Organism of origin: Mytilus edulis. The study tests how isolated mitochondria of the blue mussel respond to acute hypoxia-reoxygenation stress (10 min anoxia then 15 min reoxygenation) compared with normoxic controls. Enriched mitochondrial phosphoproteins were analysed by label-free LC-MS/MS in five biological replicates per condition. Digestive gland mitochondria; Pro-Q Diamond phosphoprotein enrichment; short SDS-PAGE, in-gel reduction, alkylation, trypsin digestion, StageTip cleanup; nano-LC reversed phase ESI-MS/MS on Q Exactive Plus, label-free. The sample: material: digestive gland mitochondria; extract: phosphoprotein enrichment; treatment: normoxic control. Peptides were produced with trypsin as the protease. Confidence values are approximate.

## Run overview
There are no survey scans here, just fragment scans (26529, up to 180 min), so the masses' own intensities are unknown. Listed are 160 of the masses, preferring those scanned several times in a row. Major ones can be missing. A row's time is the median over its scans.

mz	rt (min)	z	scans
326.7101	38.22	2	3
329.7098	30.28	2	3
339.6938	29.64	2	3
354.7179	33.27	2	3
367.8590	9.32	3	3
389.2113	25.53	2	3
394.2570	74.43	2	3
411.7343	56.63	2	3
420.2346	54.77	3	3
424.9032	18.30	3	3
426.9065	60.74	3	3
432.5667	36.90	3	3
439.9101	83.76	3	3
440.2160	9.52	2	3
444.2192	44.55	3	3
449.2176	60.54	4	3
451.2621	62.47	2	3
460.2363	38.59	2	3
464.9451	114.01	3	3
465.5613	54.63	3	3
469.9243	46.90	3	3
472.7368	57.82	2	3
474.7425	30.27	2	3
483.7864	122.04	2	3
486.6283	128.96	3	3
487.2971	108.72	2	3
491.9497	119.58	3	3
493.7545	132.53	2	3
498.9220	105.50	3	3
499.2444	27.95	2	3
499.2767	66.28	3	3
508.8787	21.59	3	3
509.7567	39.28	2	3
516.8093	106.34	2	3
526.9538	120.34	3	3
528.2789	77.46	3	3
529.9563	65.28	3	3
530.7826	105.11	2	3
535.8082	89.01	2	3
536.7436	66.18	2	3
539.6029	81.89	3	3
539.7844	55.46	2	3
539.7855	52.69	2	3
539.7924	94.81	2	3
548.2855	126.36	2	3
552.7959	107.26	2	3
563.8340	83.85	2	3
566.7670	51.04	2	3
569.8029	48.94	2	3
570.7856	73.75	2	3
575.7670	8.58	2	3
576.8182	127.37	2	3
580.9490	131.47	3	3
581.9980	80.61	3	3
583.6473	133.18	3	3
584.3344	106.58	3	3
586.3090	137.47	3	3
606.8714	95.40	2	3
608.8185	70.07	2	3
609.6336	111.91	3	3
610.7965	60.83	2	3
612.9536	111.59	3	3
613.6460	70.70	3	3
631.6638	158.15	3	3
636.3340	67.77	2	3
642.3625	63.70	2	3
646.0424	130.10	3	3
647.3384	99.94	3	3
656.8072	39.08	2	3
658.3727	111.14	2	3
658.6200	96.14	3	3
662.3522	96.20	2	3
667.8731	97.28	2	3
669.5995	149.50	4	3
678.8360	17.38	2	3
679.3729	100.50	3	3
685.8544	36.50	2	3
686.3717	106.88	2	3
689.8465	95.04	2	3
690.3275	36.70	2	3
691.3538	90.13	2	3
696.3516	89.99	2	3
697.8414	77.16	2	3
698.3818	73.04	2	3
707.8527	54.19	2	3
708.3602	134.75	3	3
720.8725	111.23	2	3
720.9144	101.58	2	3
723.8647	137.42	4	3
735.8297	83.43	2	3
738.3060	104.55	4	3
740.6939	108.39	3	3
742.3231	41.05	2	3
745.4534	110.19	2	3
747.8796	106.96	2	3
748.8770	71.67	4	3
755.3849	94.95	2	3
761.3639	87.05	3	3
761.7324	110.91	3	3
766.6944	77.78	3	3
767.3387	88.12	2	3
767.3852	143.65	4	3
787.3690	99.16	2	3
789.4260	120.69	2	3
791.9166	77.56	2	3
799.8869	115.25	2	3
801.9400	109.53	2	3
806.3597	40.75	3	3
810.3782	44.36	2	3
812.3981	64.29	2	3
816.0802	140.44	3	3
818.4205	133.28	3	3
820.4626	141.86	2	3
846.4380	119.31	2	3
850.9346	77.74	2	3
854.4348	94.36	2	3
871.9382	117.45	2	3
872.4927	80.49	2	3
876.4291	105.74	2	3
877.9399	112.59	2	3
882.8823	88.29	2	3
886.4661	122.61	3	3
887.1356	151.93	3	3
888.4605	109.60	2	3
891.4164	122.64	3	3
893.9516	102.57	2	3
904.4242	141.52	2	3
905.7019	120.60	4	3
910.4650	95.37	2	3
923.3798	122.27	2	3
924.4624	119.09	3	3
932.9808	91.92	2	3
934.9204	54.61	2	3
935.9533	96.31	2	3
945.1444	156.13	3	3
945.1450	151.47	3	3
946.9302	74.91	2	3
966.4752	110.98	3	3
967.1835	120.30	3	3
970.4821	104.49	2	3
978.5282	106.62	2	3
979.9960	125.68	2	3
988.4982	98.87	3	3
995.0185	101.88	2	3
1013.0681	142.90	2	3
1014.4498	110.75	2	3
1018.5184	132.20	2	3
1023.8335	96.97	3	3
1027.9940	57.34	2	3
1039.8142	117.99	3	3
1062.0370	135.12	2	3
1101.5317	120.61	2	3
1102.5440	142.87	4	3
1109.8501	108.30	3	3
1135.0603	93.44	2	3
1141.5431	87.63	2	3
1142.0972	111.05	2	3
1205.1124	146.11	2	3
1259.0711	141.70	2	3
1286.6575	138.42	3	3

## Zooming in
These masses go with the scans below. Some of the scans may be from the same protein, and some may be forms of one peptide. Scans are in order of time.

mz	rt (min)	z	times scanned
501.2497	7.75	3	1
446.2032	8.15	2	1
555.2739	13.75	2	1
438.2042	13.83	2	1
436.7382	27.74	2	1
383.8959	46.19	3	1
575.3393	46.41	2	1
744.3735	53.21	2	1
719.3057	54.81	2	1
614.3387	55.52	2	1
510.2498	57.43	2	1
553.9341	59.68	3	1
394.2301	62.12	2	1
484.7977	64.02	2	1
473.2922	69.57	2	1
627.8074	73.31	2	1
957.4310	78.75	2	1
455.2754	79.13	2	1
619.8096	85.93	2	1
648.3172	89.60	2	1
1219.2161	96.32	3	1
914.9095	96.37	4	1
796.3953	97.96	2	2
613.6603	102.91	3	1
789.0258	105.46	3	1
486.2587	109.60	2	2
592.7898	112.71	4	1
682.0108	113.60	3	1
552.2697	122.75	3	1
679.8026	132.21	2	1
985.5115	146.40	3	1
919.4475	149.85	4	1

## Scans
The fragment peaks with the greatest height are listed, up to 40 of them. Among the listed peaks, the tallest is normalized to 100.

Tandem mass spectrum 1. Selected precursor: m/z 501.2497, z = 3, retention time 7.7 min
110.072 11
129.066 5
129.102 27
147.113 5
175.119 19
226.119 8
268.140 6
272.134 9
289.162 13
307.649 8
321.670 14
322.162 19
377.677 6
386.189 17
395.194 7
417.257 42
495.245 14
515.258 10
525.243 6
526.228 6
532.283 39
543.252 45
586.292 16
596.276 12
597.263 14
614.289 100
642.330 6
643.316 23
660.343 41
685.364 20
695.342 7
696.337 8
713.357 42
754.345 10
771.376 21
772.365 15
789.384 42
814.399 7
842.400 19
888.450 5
Rank 1: QREEAVEQDKNR (99%)
Source protein: SEPT2 (MEDL_3135, A0A8S3PX86)
Annotated peaks: [(175.119, "y1+"), (289.162, "y2+"), (417.257, "y3+"), (532.283, "y4+"), (660.343, "y5+"), (789.384, "y6+"), (395.194, "y6++"), (888.450, "y7+"), (543.252, "b4+"), (614.289, "b5+"), (307.649, "b5++"), (713.357, "b6+"), (842.400, "b7+"), (515.258, "y4-NH3+"), (642.330, "y5-H2O+"), (643.316, "y5-NH3+"), (321.670, "y5-H2O++"), (322.162, "y5-NH3++"), (771.376, "y6-H2O+"), (772.365, "y6-NH3+"), (386.189, "y6-H2O++"), (268.140, "b2-NH3+"), (525.243, "b4-H2O+"), (526.228, "b4-NH3+"), (596.276, "b5-H2O+"), (597.263, "b5-NH3+"), (695.342, "b6-H2O+"), (696.337, "b6-NH3+"), (586.292, "a5+"), (685.364, "a6+"), (814.399, "a7+"), (495.245, "prec-H2O+++")]

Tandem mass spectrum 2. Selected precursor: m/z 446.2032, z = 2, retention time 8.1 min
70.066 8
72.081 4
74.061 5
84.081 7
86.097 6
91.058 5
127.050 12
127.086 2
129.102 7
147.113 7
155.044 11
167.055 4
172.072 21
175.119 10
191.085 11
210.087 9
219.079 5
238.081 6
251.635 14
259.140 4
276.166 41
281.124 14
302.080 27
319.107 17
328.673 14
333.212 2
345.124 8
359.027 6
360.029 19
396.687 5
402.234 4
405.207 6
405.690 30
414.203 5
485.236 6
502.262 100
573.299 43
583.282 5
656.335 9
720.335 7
Rank 1: GNM[Oxidation]APETR (99%)
Source protein: Small ribosomal subunit protein mS40 (MEDL_67571, A0A8S3VE35)
Annotated peaks: [(175.119, "y1+"), (276.166, "y2+"), (405.207, "y3+"), (502.262, "y4+"), (251.635, "y4++"), (573.299, "y5+"), (720.335, "y6+"), (172.072, "b2+"), (319.107, "b3+"), (259.140, "y2-NH3+"), (485.236, "y4-NH3+"), (656.335, "y6-CH4SO+"), (155.044, "b2-NH3+"), (302.080, "b3-NH3+"), (414.203, "prec-CH4SO++"), (191.085, "int. M[Oxidation]A-CO"), (219.079, "int. M[Oxidation]A"), (70.066, "imm P"), (74.061, "imm T")]

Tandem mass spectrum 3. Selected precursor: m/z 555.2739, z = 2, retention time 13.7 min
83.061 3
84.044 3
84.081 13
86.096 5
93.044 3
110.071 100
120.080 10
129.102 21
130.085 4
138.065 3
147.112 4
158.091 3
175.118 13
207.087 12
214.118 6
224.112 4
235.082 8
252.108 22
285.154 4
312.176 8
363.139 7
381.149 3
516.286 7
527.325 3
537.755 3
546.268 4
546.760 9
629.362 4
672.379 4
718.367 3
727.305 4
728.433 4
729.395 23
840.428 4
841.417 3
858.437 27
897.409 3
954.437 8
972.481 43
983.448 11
Rank 1: HNEGGVGNGLR (99%)
Source protein: PPM1B (MEDL_4561, A0A8S3Q2U8)
Annotated peaks: [(175.118, "y1+"), (516.286, "y5+"), (672.379, "y7+"), (729.395, "y8+"), (858.437, "y9+"), (972.481, "y10+"), (252.108, "b2+"), (381.149, "b3+"), (158.091, "y1-NH3+"), (840.428, "y9-H2O+"), (841.417, "y9-NH3+"), (235.082, "b2-NH3+"), (363.139, "b3-H2O+"), (224.112, "a2+"), (546.268, "prec-H2O++"), (546.760, "prec-NH3++"), (214.118, "int. GGV"), (285.154, "int. NGL"), (84.044, "imm E-H2O"), (86.096, "imm L/I"), (110.071, "imm H")]

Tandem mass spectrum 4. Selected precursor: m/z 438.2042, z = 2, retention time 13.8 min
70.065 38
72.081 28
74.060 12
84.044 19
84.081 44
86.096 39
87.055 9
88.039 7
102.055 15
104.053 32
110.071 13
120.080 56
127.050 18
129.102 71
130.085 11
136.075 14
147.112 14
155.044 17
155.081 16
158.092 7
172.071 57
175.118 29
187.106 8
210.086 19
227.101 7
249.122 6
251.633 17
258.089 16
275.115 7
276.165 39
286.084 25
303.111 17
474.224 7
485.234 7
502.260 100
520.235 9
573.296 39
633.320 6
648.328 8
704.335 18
Relative to scan 2, this peptide measures about 16.00 Da lighter. The peaks in common include that scan's b2+, y1+, y2+, y4+, y4++ and y5+. Moved by the same mass: scan 2's b3+ to 303.111, y6+ to 704.335.
Rank 1: GNMAPETR (99%)
Source protein: Small ribosomal subunit protein mS40 (MEDL_67571, A0A8S3VE35)
Annotated peaks: [(175.118, "y1+"), (276.165, "y2+"), (502.260, "y4+"), (251.633, "y4++"), (573.296, "y5+"), (704.335, "y6+"), (172.071, "b2+"), (303.111, "b3+"), (158.092, "y1-NH3+"), (485.234, "y4-NH3+"), (155.044, "b2-NH3+"), (286.084, "b3-NH3+"), (275.115, "a3+"), (227.101, "int. PE"), (70.065, "imm P"), (74.060, "imm T"), (84.044, "imm E-H2O"), (87.055, "imm N"), (102.055, "imm E"), (104.053, "imm M")]

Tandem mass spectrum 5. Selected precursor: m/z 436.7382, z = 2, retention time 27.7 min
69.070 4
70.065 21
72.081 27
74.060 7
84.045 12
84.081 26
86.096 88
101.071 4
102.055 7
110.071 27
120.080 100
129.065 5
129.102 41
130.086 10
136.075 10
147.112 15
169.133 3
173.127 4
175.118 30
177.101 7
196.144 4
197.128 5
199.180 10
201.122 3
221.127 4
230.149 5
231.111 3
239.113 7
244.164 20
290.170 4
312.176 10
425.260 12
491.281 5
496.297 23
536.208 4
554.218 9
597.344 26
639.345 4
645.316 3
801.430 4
Rank 1: AGFTALHR (99%)
Source protein: Tyrosine-protein kinase (MEDL_33997, A0A8S3SQZ9)
Annotated peaks: [(175.118, "y1+"), (312.176, "y2+"), (425.260, "y3+"), (496.297, "y4+"), (597.344, "y5+"), (801.430, "y7+"), (129.065, "b2+"), (290.170, "y5-H2O++"), (101.071, "a2+"), (74.060, "imm T"), (86.096, "imm L/I"), (110.071, "imm H"), (120.080, "imm F")]

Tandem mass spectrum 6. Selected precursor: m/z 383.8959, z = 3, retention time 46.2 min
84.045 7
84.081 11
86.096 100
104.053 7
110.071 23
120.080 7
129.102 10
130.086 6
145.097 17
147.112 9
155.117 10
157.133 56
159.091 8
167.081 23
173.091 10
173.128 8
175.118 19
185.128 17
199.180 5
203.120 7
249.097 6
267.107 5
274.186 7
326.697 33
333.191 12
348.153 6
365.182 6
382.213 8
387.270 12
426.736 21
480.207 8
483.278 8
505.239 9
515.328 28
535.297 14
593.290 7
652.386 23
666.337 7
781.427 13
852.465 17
Rank 1: ALIAEHQLVR (99%)
Source protein: TROVE2 (MEDL_31790, A0A8S3SBJ0)
Annotated peaks: [(175.118, "y1+"), (274.186, "y2+"), (387.270, "y3+"), (515.328, "y4+"), (652.386, "y5+"), (326.697, "y5++"), (781.427, "y6+"), (852.465, "y7+"), (426.736, "y7++"), (483.278, "y8++"), (185.128, "b2+"), (157.133, "a2+"), (249.097, "int. EH-H2O"), (267.107, "int. EH"), (84.045, "imm E-H2O"), (86.096, "imm L/I"), (110.071, "imm H")]

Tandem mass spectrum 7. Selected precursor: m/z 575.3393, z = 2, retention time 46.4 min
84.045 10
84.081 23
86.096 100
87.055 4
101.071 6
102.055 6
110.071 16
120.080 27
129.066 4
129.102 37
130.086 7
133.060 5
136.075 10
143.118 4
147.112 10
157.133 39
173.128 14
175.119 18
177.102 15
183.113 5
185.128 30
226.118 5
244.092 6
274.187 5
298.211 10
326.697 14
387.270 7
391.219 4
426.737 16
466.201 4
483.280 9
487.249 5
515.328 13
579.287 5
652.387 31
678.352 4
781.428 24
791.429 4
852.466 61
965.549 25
Same neutral mass as scan 6, in a different charge state and at about the same time. Recurring here: scan 6's y3+, y4+, y5+, y5++, y6+, y7+, y7++ and y8++.
Rank 1: ALIAEHQLVR (99%)
Source protein: TROVE2 (MEDL_31790, A0A8S3SBJ0)
Annotated peaks: [(175.119, "y1+"), (274.187, "y2+"), (387.270, "y3+"), (515.328, "y4+"), (652.387, "y5+"), (326.697, "y5++"), (781.428, "y6+"), (391.219, "y6++"), (852.466, "y7+"), (426.737, "y7++"), (965.549, "y8+"), (483.280, "y8++"), (185.128, "b2+"), (298.211, "b3+"), (157.133, "a2+"), (466.201, "int. AEHQ"), (84.045, "imm E-H2O"), (86.096, "imm L/I"), (101.071, "imm Q"), (102.055, "imm E"), (110.071, "imm H")]

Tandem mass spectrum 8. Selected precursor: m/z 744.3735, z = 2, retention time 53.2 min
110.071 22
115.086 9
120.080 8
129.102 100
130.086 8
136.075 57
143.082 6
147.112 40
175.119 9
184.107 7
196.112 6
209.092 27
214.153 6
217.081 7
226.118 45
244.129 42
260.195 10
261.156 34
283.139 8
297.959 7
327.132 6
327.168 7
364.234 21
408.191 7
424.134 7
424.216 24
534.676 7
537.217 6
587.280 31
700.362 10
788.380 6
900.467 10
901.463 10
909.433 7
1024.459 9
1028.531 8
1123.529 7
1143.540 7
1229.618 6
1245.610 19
Rank 1: DKTDQTVLYYNK (99%)
Source protein: SFXN5 (MEDL_6910, A0A8S3Q6Y0)
Annotated peaks: [(147.112, "y1+"), (261.156, "y2+"), (424.216, "y3+"), (587.280, "y4+"), (700.362, "y5+"), (900.467, "y7+"), (1028.531, "y8+"), (1143.540, "y9+"), (244.129, "b2+"), (788.380, "b7+"), (901.463, "b8+"), (129.102, "y1-H2O+"), (130.086, "y1-NH3+"), (226.118, "b2-H2O+"), (327.168, "b3-H2O+"), (217.081, "int. TD"), (327.132, "int. YY"), (136.075, "imm Y")]

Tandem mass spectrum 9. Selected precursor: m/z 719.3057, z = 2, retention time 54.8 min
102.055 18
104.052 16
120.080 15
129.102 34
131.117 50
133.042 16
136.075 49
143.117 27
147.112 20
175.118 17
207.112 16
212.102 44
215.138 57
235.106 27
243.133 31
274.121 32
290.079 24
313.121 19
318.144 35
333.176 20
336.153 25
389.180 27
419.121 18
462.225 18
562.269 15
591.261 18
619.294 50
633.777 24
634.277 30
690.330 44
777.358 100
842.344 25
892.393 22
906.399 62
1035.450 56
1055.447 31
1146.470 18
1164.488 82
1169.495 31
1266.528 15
Rank 1: LC[Carbamidomethyl]EEESAGSGWGR (99%)
Source protein: TROVE2 (MEDL_31790, A0A8S3SBJ0)
Annotated peaks: [(175.118, "y1+"), (562.269, "y5+"), (619.294, "y6+"), (690.330, "y7+"), (777.358, "y8+"), (389.180, "y8++"), (906.399, "y9+"), (1035.450, "y10+"), (1164.488, "y11+"), (274.121, "b2+"), (1146.470, "y11-H2O+"), (419.121, "int. C[Carbamidomethyl]EE"), (102.055, "imm E"), (133.042, "imm C(cam)")]
Further peaks fit a co-eluting peptide: AVPNYDSVEEGEK (2+, m/z 718.83): y1+ 147.112, y3+ 333.176, y5+ 591.261, y9+ 1055.447, y10+ 1169.495

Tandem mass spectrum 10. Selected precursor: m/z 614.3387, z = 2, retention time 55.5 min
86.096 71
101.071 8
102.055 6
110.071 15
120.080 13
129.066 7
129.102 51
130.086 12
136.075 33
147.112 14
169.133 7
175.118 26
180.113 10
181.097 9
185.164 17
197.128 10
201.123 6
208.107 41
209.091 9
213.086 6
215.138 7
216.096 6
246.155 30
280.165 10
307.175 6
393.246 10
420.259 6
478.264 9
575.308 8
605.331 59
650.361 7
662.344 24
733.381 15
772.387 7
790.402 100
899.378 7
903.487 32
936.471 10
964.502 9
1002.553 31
Rank 1: QPVIGASSIEAR (99%)
Source protein: TROVE2 (MEDL_31790, A0A8S3SBJ0)
Annotated peaks: [(175.118, "y1+"), (246.155, "y2+"), (575.308, "y5+"), (662.344, "y6+"), (733.381, "y7+"), (790.402, "y8+"), (903.487, "y9+"), (1002.553, "y10+"), (772.387, "y8-H2O+"), (208.107, "b2-H2O+"), (209.091, "b2-NH3+"), (307.175, "b3-H2O+"), (420.259, "b4-H2O+"), (478.264, "b5-NH3+"), (964.502, "b10-H2O+"), (101.071, "a1+"), (605.331, "prec-H2O++"), (129.066, "int. GA"), (169.133, "int. PV-CO"), (197.128, "int. PV"), (201.123, "int. SI"), (216.096, "int. GAS"), (86.096, "imm L/I"), (102.055, "imm E")]

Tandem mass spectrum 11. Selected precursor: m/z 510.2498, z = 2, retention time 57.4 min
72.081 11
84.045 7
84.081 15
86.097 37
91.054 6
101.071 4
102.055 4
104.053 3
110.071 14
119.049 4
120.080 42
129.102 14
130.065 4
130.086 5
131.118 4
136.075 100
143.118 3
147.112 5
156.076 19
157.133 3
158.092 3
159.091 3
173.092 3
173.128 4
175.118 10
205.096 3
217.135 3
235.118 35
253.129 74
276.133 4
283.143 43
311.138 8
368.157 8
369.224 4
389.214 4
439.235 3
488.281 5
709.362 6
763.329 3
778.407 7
Rank 1: YFGAATGVPH (30%)
Source protein: RP-L18e (MEDL_7091, A0A8S3Q5A9), if the peptide is right
Annotated peaks: [(156.076, "y1+"), (253.129, "y2+"), (709.362, "y8+"), (311.138, "b2+"), (368.157, "b3+"), (235.118, "y2-H2O+"), (283.143, "a2+"), (173.092, "int. AT"), (205.096, "int. FG"), (276.133, "int. FGA"), (72.081, "imm V"), (110.071, "imm H"), (120.080, "imm F"), (136.075, "imm Y")]

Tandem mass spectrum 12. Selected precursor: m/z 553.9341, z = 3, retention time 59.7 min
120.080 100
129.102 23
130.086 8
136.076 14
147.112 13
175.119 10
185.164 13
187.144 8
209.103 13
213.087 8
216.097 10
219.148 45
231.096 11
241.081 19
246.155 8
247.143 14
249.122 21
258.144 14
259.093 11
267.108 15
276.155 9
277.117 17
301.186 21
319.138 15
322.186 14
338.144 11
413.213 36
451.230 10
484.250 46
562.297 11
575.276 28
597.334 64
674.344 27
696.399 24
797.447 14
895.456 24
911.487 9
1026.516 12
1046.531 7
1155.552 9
Rank 1: VFEEEDNTVIAHEK (99%)
Source protein: Small ribosomal subunit protein mS40 (MEDL_67571, A0A8S3VE35)
Annotated peaks: [(147.112, "y1+"), (276.155, "y2+"), (413.213, "y3+"), (484.250, "y4+"), (597.334, "y5+"), (696.399, "y6+"), (797.447, "y7+"), (911.487, "y8+"), (1026.516, "y9+"), (1155.552, "y10+"), (247.143, "b2+"), (129.102, "y1-H2O+"), (130.086, "y1-NH3+"), (258.144, "y2-H2O+"), (219.148, "a2+"), (209.103, "int. AH"), (216.097, "int. NT"), (231.096, "int. EE-CO"), (241.081, "int. EE-H2O"), (249.122, "int. FE-CO"), (259.093, "int. EE"), (267.108, "int. HE"), (277.117, "int. FE"), (322.186, "int. IAH"), (338.144, "int. AHE"), (451.230, "int. IAHE"), (120.080, "imm F")]

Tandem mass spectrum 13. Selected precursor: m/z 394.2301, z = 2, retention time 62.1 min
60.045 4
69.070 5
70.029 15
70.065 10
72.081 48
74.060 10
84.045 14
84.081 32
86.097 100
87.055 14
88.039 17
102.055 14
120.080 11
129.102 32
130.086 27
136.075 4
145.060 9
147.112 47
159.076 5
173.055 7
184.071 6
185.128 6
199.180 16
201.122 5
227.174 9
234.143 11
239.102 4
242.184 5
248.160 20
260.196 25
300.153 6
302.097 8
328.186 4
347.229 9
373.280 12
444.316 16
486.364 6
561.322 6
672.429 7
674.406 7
Rank 1: DGEILLK (95%)
Source protein: B box-type domain-containing protein (MEDL_43241, A0A8S3TA74)
Annotated peaks: [(147.112, "y1+"), (260.196, "y2+"), (373.280, "y3+"), (486.364, "y4+"), (672.429, "y6+"), (173.055, "b2+"), (302.097, "b3+"), (129.102, "y1-H2O+"), (130.086, "y1-NH3+"), (242.184, "y2-H2O+"), (88.039, "a1+"), (145.060, "a2+"), (199.180, "int. IL-CO"), (227.174, "int. IL"), (300.153, "int. GEI"), (84.045, "imm E-H2O"), (84.081, "imm K-NH3"), (86.097, "imm L/I"), (102.055, "imm E")]

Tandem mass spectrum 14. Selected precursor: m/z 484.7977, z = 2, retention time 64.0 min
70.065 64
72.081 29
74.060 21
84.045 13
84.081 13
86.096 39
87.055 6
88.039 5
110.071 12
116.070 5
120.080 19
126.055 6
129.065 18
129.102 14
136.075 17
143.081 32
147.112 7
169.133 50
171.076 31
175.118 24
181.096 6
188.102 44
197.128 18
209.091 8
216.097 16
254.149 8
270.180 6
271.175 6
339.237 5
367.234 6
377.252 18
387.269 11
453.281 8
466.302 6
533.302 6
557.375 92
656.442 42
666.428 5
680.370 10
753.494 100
Rank 1: NTPVGLVIR (99%)
Source protein: TROVE2 (MEDL_31790, A0A8S3SBJ0)
Annotated peaks: [(175.118, "y1+"), (387.269, "y3+"), (557.375, "y5+"), (656.442, "y6+"), (753.494, "y7+"), (377.252, "y7++"), (216.097, "b2+"), (271.175, "y2-NH3+"), (87.055, "a1+"), (188.102, "a2+"), (169.133, "int. PV-CO"), (197.128, "int. PV"), (254.149, "int. PVG"), (270.180, "int. VGL"), (367.234, "int. PVGL"), (466.302, "int. PVGLV"), (70.065, "imm P"), (72.081, "imm V"), (74.060, "imm T"), (86.096, "imm L/I")]

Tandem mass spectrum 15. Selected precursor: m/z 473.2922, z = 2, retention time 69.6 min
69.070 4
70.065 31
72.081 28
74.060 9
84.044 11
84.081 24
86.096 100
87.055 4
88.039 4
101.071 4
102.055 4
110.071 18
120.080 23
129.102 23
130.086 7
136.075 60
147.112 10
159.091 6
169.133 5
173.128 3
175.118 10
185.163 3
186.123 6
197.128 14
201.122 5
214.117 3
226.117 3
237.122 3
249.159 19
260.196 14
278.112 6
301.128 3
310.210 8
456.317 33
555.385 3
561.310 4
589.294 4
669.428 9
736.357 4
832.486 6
Rank 1: IYNVPVLK (99%)
Source protein: Large ribosomal subunit protein uL23m (MEDL_12144, A0A8S3QQV5)
Annotated peaks: [(147.112, "y1+"), (260.196, "y2+"), (456.317, "y4+"), (555.385, "y5+"), (669.428, "y6+"), (832.486, "y7+"), (129.102, "y1-H2O+"), (130.086, "y1-NH3+"), (249.159, "a2+"), (169.133, "int. VP-CO"), (186.123, "int. NV-CO"), (197.128, "int. VP"), (214.117, "int. NV"), (278.112, "int. YN"), (310.210, "int. PVL"), (70.065, "imm P"), (72.081, "imm V"), (84.081, "imm K-NH3"), (86.096, "imm L/I"), (87.055, "imm N"), (136.075, "imm Y")]

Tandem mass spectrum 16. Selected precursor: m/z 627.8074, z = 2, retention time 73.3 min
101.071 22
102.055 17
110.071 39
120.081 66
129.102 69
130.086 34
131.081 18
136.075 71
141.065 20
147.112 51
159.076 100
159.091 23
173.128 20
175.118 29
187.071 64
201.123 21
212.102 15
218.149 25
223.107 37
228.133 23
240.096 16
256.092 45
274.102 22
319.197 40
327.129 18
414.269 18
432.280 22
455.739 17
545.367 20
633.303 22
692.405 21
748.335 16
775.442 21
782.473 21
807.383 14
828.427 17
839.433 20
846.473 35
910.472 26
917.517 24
Rank 1: DASAAM[Oxidation]M[Oxidation]LLTAK (99%)
Source protein: TROVE2 (MEDL_31790, A0A8S3SBJ0)
Annotated peaks: [(147.112, "y1+"), (218.149, "y2+"), (319.197, "y3+"), (432.280, "y4+"), (545.367, "y5+"), (692.405, "y6+"), (839.433, "y7+"), (910.472, "y8+"), (455.739, "y8++"), (187.071, "b2+"), (274.102, "b3+"), (129.102, "y1-H2O+"), (130.086, "y1-NH3+"), (201.123, "y2-NH3+"), (414.269, "y4-H2O+"), (846.473, "y8-CH4SO+"), (256.092, "b3-H2O+"), (327.129, "b4-H2O+"), (159.076, "a2+")]

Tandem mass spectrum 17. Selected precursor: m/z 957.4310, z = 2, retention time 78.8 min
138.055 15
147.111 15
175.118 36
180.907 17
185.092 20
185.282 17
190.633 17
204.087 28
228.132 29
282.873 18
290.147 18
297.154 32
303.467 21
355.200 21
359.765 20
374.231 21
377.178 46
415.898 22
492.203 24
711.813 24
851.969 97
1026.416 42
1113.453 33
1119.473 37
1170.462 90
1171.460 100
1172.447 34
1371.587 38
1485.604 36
Rank 1: INSLDSLGSSC[Carbamidomethyl]SSIDSDR with an M+1 precursor (99%)
Source protein: NFKBIA (MEDL_51218, A0A8S3U5P2)
Annotated peaks: [(175.118, "y1+"), (290.147, "y2+"), (377.178, "y3+"), (492.203, "y4+"), (1026.416, "y9+"), (1113.453, "y10+"), (1170.462, "y11+"), (1485.604, "y14+"), (228.132, "b2+"), (297.154, "b3-H2O+"), (1171.460, "y11+ isotope")]

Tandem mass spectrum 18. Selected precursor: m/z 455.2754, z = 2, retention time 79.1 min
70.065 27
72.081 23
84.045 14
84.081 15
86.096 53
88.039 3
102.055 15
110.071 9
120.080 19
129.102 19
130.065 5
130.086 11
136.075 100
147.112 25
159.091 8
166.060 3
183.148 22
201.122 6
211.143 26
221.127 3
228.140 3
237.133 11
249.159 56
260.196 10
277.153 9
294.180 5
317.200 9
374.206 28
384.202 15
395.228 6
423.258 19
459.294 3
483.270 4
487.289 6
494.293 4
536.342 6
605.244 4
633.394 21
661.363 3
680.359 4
Rank 1: YLPIYLK (99%)
Source protein: NPC1 (MEDL_44549, A0A8S3TDE6)
Annotated peaks: [(147.112, "y1+"), (260.196, "y2+"), (423.258, "y3+"), (536.342, "y4+"), (633.394, "y5+"), (317.200, "y5++"), (277.153, "b2+"), (374.206, "b3+"), (487.289, "b4+"), (129.102, "y1-H2O+"), (130.086, "y1-NH3+"), (249.159, "a2+"), (459.294, "a4+"), (183.148, "int. LP-CO"), (211.143, "int. LP"), (70.065, "imm P"), (84.081, "imm K-NH3"), (86.096, "imm L/I"), (136.075, "imm Y")]

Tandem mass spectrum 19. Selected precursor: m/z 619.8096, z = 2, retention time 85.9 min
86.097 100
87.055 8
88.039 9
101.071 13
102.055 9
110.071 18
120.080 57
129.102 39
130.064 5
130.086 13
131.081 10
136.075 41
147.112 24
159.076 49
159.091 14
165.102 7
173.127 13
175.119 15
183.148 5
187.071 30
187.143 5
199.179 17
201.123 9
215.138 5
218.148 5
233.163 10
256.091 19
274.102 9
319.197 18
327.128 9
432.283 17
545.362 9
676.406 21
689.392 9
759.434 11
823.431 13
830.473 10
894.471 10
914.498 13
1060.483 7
Compared with scan 16, the neutral mass is about 16.00 Da lighter. The peaks in common include scan 16's b2+, b3+, y1+, y2+, y3+, y4+ and y5+. Moved by the same mass: that scan's y6+ to 676.406, y7+ to 823.431, y8+ to 894.471.
Rank 1: DASAAM[Oxidation]MLLTAK (95%)
Source protein: TROVE2 (MEDL_31790, A0A8S3SBJ0)
Annotated peaks: [(147.112, "y1+"), (218.148, "y2+"), (319.197, "y3+"), (432.283, "y4+"), (545.362, "y5+"), (676.406, "y6+"), (823.431, "y7+"), (894.471, "y8+"), (187.071, "b2+"), (274.102, "b3+"), (129.102, "y1-H2O+"), (130.086, "y1-NH3+"), (201.123, "y2-NH3+"), (759.434, "y7-CH4SO+"), (830.473, "y8-CH4SO+"), (256.091, "b3-H2O+"), (327.128, "b4-H2O+"), (88.039, "a1+"), (159.076, "a2+"), (187.143, "int. LT-CO"), (215.138, "int. LT"), (86.097, "imm L/I")]

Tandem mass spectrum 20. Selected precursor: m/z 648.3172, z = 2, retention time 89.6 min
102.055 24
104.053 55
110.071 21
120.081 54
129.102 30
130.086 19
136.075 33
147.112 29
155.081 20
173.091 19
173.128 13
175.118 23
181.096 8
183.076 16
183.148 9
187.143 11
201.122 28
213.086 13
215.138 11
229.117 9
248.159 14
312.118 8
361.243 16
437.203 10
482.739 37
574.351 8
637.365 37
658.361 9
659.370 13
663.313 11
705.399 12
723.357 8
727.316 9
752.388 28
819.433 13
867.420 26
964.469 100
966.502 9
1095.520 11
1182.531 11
Rank 1: LSMPDDSYVLR (99%)
Source protein: NPC1 (MEDL_44549, A0A8S3TDE6)
Annotated peaks: [(175.118, "y1+"), (637.365, "y5+"), (752.388, "y6+"), (867.420, "y7+"), (964.469, "y8+"), (482.739, "y8++"), (1095.520, "y9+"), (1182.531, "y10+"), (201.122, "b2+"), (173.128, "a2+"), (213.086, "int. PD"), (104.053, "imm M"), (136.075, "imm Y")]

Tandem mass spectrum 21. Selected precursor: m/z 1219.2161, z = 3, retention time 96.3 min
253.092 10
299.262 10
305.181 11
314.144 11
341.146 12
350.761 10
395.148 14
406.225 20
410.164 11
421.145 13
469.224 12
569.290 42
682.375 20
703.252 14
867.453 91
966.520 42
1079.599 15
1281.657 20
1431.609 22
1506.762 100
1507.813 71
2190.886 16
Rank 1: EGHDYTTQQGQNALC[Carbamidomethyl]GGNGC[Carbamidomethyl]PQDSLVGQIYTASK with an M+1 precursor (70%); or EGHDYTTQQGQNALC[Carbamidomethyl]GGN[Deamidated]GC[Carbamidomethyl]PQDSLVGQIYTASK (15%)
Either deamidation, or the instrument picked a heavier isotope.
Source protein: NPC1 (MEDL_44549, A0A8S3TDE6)
Annotated peaks for the first candidate: [(305.181, "y3+"), (406.225, "y4+"), (569.290, "y5+"), (682.375, "y6+"), (867.453, "y8+"), (966.520, "y9+"), (1079.599, "y10+"), (1281.657, "y12+"), (1506.762, "y14+"), (703.252, "b6+"), (421.145, "b4-H2O+"), (253.092, "int. HD"), (314.144, "int. QQG"), (341.146, "int. PQD")]

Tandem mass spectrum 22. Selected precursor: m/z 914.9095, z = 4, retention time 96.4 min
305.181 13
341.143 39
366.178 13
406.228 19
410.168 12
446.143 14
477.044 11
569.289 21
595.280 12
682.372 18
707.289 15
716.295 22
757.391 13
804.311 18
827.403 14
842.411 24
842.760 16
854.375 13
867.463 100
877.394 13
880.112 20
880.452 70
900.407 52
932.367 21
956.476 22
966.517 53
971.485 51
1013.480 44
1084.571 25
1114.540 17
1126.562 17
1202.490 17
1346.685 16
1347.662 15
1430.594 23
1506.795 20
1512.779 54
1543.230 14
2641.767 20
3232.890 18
Rank 1: EGHDYTTQQGQNALC[Carbamidomethyl]GGN[Deamidated]GC[Carbamidomethyl]PQDSLVGQIYTASK with an M+1 precursor (50%); or EGHDYTTQQGQNALC[Carbamidomethyl]GGNGC[Carbamidomethyl]PQDSLVGQIYTASK with an M+2 precursor (35%)
Either deamidation, or the instrument picked a heavier isotope.
Source protein: NPC1 (MEDL_44549, A0A8S3TDE6), if the peptide is right
Annotated peaks for the first candidate: [(305.181, "y3+"), (406.228, "y4+"), (569.289, "y5+"), (682.372, "y6+"), (867.463, "y8+"), (966.517, "y9+"), (1506.795, "y14+"), (804.311, "b7+"), (932.367, "b8+"), (1430.594, "b13+"), (707.289, "b13-NH3++"), (341.143, "int. PQD")]

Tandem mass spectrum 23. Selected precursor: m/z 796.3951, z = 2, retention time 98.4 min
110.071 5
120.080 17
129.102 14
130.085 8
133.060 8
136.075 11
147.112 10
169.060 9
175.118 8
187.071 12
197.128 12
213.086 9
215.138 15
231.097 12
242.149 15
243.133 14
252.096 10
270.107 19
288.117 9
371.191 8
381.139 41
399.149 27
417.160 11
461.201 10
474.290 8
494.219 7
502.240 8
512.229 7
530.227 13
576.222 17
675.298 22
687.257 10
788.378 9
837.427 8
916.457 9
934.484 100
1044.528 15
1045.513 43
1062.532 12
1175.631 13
Rank 1: EGTEIQPSFEDVIK (99%)
Source protein: PPM1B (MEDL_4561, A0A8S3Q2U8)
Annotated peaks: [(147.112, "y1+"), (474.290, "y4+"), (837.427, "y7+"), (934.484, "y8+"), (1062.532, "y9+"), (1175.631, "y10+"), (187.071, "b2+"), (288.117, "b3+"), (417.160, "b4+"), (129.102, "y1-H2O+"), (130.085, "y1-NH3+"), (1044.528, "y9-H2O+"), (1045.513, "y9-NH3+"), (169.060, "b2-H2O+"), (270.107, "b3-H2O+"), (399.149, "b4-H2O+"), (512.229, "b5-H2O+"), (213.086, "int. TE-H2O"), (215.138, "int. EI-CO"), (231.097, "int. TE"), (242.149, "int. IQ"), (243.133, "int. EI"), (371.191, "int. EIQ"), (461.201, "int. PSFE"), (675.298, "int. PSFEDV"), (120.080, "imm F")]

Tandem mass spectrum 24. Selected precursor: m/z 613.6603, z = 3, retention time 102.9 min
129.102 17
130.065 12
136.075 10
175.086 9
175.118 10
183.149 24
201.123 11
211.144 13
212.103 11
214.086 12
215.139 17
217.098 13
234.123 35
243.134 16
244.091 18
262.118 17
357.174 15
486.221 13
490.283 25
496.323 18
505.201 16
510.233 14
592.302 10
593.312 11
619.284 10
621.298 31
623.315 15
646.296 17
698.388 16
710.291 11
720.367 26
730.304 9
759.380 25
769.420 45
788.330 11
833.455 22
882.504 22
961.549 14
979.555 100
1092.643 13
Rank 1: NFNELEIPLASDHVLK (99%)
Source protein: Chromo domain-containing protein (MEDL_28068, A0A8S3S538)
Annotated peaks: [(496.323, "y4+"), (698.388, "y6+"), (769.420, "y7+"), (882.504, "y8+"), (979.555, "y9+"), (490.283, "y9++"), (1092.643, "y10+"), (262.118, "b2+"), (505.201, "b4+"), (129.102, "y1-H2O+"), (961.549, "y9-H2O+"), (730.304, "b6-NH3+"), (234.123, "a2+"), (183.149, "int. IP-CO"), (211.144, "int. IP"), (215.139, "int. EL-CO"), (243.134, "int. EL"), (244.091, "int. NE"), (357.174, "int. NEL"), (486.221, "int. NELE"), (621.298, "int. PLASDH")]

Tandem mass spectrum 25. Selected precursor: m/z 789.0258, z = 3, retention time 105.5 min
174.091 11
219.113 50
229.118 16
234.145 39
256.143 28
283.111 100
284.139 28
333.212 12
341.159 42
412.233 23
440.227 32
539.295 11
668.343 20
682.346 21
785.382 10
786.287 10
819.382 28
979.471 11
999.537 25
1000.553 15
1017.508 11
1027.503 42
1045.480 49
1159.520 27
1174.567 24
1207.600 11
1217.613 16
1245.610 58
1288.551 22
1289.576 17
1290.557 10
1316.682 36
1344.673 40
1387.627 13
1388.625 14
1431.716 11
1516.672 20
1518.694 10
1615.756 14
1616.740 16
Rank 1: M[Oxidation]YPWGVVEVENPEHC[Carbamidomethyl]DFIK (90%)
Source protein: SEPT2 (MEDL_3135, A0A8S3PX86)
Annotated peaks: [(819.382, "y6+"), (1045.480, "y8+"), (1159.520, "y9+"), (1288.551, "y10+"), (1387.627, "y11+"), (1516.672, "y12+"), (1615.756, "y13+"), (979.471, "y16++"), (283.111, "a2+"), (341.159, "int. PWG"), (440.227, "int. PWGV"), (539.295, "int. PWGVV"), (668.343, "int. PWGVVE"), (786.287, "int. PEHC[Carbamidomethyl]DF"), (1388.625, "y11+ isotope")]

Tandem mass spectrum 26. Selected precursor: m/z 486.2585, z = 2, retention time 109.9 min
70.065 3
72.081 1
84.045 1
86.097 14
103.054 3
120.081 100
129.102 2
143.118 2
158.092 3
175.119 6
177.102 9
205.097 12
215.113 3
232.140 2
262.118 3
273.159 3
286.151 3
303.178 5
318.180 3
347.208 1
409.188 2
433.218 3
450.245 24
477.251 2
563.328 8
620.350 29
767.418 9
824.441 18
Rank 1: FGFGIFAGR (99%)
Source protein: Chromo domain-containing protein (MEDL_28068, A0A8S3S538)
Annotated peaks: [(175.119, "y1+"), (232.140, "y2+"), (303.178, "y3+"), (450.245, "y4+"), (563.328, "y5+"), (620.350, "y6+"), (767.418, "y7+"), (824.441, "y8+"), (205.097, "b2+"), (409.188, "b4+"), (158.092, "y1-NH3+"), (215.113, "y2-NH3+"), (286.151, "y3-NH3+"), (433.218, "y4-NH3+"), (177.102, "a2+"), (477.251, "prec-H2O++"), (262.118, "int. GFG"), (318.180, "int. FGI"), (86.097, "imm L/I"), (120.081, "imm F")]

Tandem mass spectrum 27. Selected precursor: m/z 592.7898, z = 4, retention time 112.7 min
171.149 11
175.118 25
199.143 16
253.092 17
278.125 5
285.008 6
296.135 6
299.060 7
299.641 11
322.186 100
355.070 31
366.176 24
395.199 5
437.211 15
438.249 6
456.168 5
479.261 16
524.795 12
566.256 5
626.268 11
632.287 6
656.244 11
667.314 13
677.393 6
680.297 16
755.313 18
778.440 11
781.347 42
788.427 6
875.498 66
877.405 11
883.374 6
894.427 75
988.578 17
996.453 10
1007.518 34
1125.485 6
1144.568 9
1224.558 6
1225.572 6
Rank 1: VSAHC[Carbamidomethyl]AEQLLDHIITNEDFR (99%)
Source protein: PPM1B (MEDL_4561, A0A8S3Q2U8)
Annotated peaks: [(175.118, "y1+"), (322.186, "y2+"), (437.211, "y3+"), (566.256, "y4+"), (680.297, "y5+"), (781.347, "y6+"), (894.427, "y7+"), (1007.518, "y8+"), (1144.568, "y9+"), (395.199, "b4+"), (278.125, "b5++"), (626.268, "b6+"), (755.313, "b7+"), (883.374, "b8+"), (996.453, "b9+"), (1224.558, "b11+"), (877.405, "y7-NH3+"), (253.092, "int. DH"), (296.135, "int. SAH"), (366.176, "int. LDH"), (479.261, "int. LLDH"), (1225.572, "b11+ isotope")]

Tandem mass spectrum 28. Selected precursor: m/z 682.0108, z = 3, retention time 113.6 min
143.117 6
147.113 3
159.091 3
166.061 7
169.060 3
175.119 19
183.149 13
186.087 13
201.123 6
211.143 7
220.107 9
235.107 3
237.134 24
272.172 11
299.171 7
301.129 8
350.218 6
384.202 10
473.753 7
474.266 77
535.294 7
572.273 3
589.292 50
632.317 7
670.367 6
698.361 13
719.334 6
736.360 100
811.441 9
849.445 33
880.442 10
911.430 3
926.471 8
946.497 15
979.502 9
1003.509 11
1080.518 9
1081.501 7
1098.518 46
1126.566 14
Rank 1: GQLVHYIDDGPLFDGLER (99%)
Source protein: Tyrosine-protein kinase (MEDL_33997, A0A8S3SQZ9)
Annotated peaks: [(175.119, "y1+"), (474.266, "y4+"), (589.292, "y5+"), (736.360, "y6+"), (849.445, "y7+"), (946.497, "y8+"), (473.753, "y8++"), (1003.509, "y9+"), (186.087, "b2+"), (299.171, "b3+"), (535.294, "b5+"), (698.361, "b6+"), (811.441, "b7+"), (926.471, "b8+"), (1098.518, "b10+"), (719.334, "y6-NH3+"), (169.060, "b2-NH3+"), (1080.518, "b10-H2O+"), (1081.501, "b10-NH3+"), (670.367, "a6+"), (183.149, "int. PL-CO"), (211.143, "int. PL"), (237.134, "int. VH"), (301.129, "int. HY"), (350.218, "int. LVH")]

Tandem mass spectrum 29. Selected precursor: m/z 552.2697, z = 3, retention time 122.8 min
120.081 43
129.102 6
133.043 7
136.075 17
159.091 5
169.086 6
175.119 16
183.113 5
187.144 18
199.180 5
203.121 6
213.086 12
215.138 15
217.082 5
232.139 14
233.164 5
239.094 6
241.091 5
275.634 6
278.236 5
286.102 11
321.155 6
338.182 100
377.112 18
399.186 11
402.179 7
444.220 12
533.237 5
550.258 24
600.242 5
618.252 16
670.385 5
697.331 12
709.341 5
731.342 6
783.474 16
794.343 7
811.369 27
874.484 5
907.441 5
Rank 1: TDC[Carbamidomethyl]LQILNFPDYR (99%)
Source protein: Tyrosine-protein kinase (MEDL_33997, A0A8S3SQZ9)
Annotated peaks: [(175.119, "y1+"), (338.182, "y2+"), (550.258, "y4+"), (275.634, "y4++"), (697.331, "y5+"), (811.369, "y6+"), (217.082, "b2+"), (377.112, "b3+"), (618.252, "b5+"), (731.342, "b6+"), (321.155, "y2-NH3+"), (533.237, "y4-NH3+"), (794.343, "y6-NH3+"), (907.441, "y7-NH3+"), (600.242, "b5-H2O+"), (213.086, "int. PD"), (402.179, "int. C[Carbamidomethyl]LQ"), (120.081, "imm F"), (133.043, "imm C(cam)"), (136.075, "imm Y")]

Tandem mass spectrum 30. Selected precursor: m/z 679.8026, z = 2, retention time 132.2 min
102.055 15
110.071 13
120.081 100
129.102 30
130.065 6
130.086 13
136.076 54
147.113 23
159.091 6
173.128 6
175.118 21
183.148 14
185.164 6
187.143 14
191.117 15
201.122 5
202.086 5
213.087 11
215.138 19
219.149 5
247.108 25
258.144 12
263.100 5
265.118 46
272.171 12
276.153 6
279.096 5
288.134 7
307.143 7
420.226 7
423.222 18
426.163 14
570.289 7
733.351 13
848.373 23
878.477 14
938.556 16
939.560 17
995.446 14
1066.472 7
Rank 1: EYAFDYFFEK (99%)
Source protein: Serine/threonine-protein kinase RIO3 (MEDL_62722, A0A8S3UZR4)
Annotated peaks: [(147.113, "y1+"), (276.153, "y2+"), (423.222, "y3+"), (570.289, "y4+"), (733.351, "y5+"), (848.373, "y6+"), (995.446, "y7+"), (1066.472, "y8+"), (129.102, "y1-H2O+"), (130.086, "y1-NH3+"), (258.144, "y2-H2O+"), (102.055, "a1+"), (265.118, "a2+"), (263.100, "int. FD"), (279.096, "int. DY"), (426.163, "int. FDY"), (120.081, "imm F"), (136.076, "imm Y")]

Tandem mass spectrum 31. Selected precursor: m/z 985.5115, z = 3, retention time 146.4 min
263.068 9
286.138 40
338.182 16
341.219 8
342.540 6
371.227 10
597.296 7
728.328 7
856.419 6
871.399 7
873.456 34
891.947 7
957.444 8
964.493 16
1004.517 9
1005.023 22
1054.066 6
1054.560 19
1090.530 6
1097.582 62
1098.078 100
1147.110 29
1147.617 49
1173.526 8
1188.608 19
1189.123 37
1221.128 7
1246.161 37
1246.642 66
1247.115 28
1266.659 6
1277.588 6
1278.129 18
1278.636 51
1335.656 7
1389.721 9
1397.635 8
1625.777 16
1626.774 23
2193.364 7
Rank 1: LGDIDM[Oxidation]VSVLLRPIELSETQFNEYR with an M+1 precursor (90%)
Source protein: NFKBIA (MEDL_51218, A0A8S3U5P2)
Annotated peaks: [(338.182, "y2+"), (728.328, "y5+"), (957.444, "y7+"), (1173.526, "y9+"), (1625.777, "y13+"), (1004.517, "y16++"), (1054.066, "y17++"), (1097.582, "y18++"), (1147.110, "y19++"), (1278.129, "y21++"), (286.138, "b3+"), (1397.635, "y11-H2O+"), (1005.023, "y16++ isotope"), (1054.560, "y17++ isotope"), (1098.078, "y18++ isotope"), (1147.617, "y19++ isotope"), (1278.636, "y21++ isotope"), (1626.774, "y13+ isotope")]

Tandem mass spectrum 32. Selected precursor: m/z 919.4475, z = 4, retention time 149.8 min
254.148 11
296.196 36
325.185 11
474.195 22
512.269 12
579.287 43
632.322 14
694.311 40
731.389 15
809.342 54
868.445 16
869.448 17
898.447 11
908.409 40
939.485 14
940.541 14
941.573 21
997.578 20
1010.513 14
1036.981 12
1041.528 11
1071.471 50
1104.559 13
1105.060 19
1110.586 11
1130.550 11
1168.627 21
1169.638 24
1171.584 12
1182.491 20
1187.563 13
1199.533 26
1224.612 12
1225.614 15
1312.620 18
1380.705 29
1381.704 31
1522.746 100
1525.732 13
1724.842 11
Rank 1: LTVVDTPGFGDSLNSVDC[Carbamidomethyl]FKPIIQYVDDQFER (90%)
Source protein: SEPT2 (MEDL_3135, A0A8S3PX86)
Annotated peaks: [(579.287, "y4+"), (694.311, "y5+"), (809.342, "y6+"), (908.409, "y7+"), (1071.471, "y8+"), (1199.533, "y9+"), (1312.620, "y10+"), (1522.746, "y12+"), (1036.981, "y16++"), (1182.491, "y9-NH3+"), (296.196, "b3-H2O+"), (474.195, "int. PGFGD")]

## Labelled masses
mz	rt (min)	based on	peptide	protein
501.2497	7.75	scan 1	QREEAVEQDKNR	SEPT2 (A0A8S3PX86)
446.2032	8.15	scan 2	GNM[Oxidation]APETR	Small ribosomal subunit protein mS40 (A0A8S3VE35)
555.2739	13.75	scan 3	HNEGGVGNGLR	PPM1B (A0A8S3Q2U8)
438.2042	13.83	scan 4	GNMAPETR	Small ribosomal subunit protein mS40 (A0A8S3VE35)
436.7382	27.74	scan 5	AGFTALHR	Tyrosine-protein kinase (A0A8S3SQZ9)
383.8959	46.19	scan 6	ALIAEHQLVR	TROVE2 (A0A8S3SBJ0)
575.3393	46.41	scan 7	ALIAEHQLVR	TROVE2 (A0A8S3SBJ0)
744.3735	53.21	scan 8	DKTDQTVLYYNK	SFXN5 (A0A8S3Q6Y0)
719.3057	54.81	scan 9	LC[Carbamidomethyl]EEESAGSGWGR	TROVE2 (A0A8S3SBJ0)
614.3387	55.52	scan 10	QPVIGASSIEAR	TROVE2 (A0A8S3SBJ0)
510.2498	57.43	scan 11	YFGAATGVPH (only a guess)	RP-L18e (A0A8S3Q5A9), if the peptide is right
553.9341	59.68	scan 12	VFEEEDNTVIAHEK	Small ribosomal subunit protein mS40 (A0A8S3VE35)
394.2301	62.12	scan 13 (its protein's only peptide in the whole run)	DGEILLK	B box-type domain-containing protein (A0A8S3TA74) (rests on one peptide)
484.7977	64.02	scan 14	NTPVGLVIR	TROVE2 (A0A8S3SBJ0)
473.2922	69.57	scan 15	IYNVPVLK	Large ribosomal subunit protein uL23m (A0A8S3QQV5)
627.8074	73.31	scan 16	DASAAM[Oxidation]M[Oxidation]LLTAK	TROVE2 (A0A8S3SBJ0)
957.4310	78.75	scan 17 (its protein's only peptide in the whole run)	INSLDSLGSSC[Carbamidomethyl]SSIDSDR with an M+1 precursor	NFKBIA (A0A8S3U5P2) (rests on one peptide)
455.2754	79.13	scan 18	YLPIYLK	NPC1 (A0A8S3TDE6)
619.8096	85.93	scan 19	DASAAM[Oxidation]MLLTAK	TROVE2 (A0A8S3SBJ0)
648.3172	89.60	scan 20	LSMPDDSYVLR	NPC1 (A0A8S3TDE6)
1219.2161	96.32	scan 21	EGHDYTTQQGQNALC[Carbamidomethyl]GGNGC[Carbamidomethyl]PQDSLVGQIYTASK with an M+1 precursor (uncertain)	NPC1 (A0A8S3TDE6)
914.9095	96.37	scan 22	EGHDYTTQQGQNALC[Carbamidomethyl]GGN[Deamidated]GC[Carbamidomethyl]PQDSLVGQIYTASK with an M+1 precursor (only a guess)	NPC1 (A0A8S3TDE6), if the peptide is right
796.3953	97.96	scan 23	EGTEIQPSFEDVIK	PPM1B (A0A8S3Q2U8)
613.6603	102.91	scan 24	NFNELEIPLASDHVLK	Chromo domain-containing protein (A0A8S3S538)
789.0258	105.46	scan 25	M[Oxidation]YPWGVVEVENPEHC[Carbamidomethyl]DFIK	SEPT2 (A0A8S3PX86)
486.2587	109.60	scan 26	FGFGIFAGR	Chromo domain-containing protein (A0A8S3S538)
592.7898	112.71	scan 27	VSAHC[Carbamidomethyl]AEQLLDHIITNEDFR	PPM1B (A0A8S3Q2U8)
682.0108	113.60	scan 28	GQLVHYIDDGPLFDGLER	Tyrosine-protein kinase (A0A8S3SQZ9)
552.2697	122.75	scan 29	TDC[Carbamidomethyl]LQILNFPDYR	Tyrosine-protein kinase (A0A8S3SQZ9)
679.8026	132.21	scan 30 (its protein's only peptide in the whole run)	EYAFDYFFEK	Serine/threonine-protein kinase RIO3 (A0A8S3UZR4) (rests on one peptide)
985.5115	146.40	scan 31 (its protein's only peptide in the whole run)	LGDIDM[Oxidation]VSVLLRPIELSETQFNEYR with an M+1 precursor	NFKBIA (A0A8S3U5P2) (rests on one peptide)
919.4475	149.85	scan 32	LTVVDTPGFGDSLNSVDC[Carbamidomethyl]FKPIIQYVDDQFER	SEPT2 (A0A8S3PX86)

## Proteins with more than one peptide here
- Scans 1, 25 and 32: 3 peptides of SEPT2 (MEDL_3135, A0A8S3PX86). These scans cover residues 356-387, 516-534 and 543-554 of its 684 residues.
- Scans 2, 4 and 12: 2 peptides of Small ribosomal subunit protein mS40 (MEDL_67571, A0A8S3VE35). These scans cover residues 50-63 and 102-109 of its 189 residues.
- Scans 3, 23 and 27: 3 peptides of PPM1B (MEDL_4561, A0A8S3Q2U8). These scans cover residues 13-23, 67-86 and 93-106 of its 383 residues.
- Scans 5, 28 and 29: 3 peptides of Tyrosine-protein kinase (MEDL_33997, A0A8S3SQZ9). These scans cover residues 227-234, 309-321 and 388-405 of its 809 residues.
- Scans 6, 7, 9, 10, 14, 16 and 19: 5 peptides of TROVE2 (MEDL_31790, A0A8S3SBJ0). These scans cover residues 149-161, 209-217, 264-273 and 401-424 of its 640 residues.
- Scans 17 and 31: 2 peptides of NFKBIA (MEDL_51218, A0A8S3U5P2). These scans cover residues 128-145 and 240-264 of its 392 residues.
- Scans 18, 20 and 21: 3 peptides of NPC1 (MEDL_44549, A0A8S3TDE6). These scans cover residues 883-893, 914-947 and 1012-1018 of its 1317 residues. Scan 22 may belong here too.
- Scans 24 and 26: 2 peptides of Chromo domain-containing protein (MEDL_28068, A0A8S3S538). These scans cover residues 28-36 and 128-143 of its 455 residues.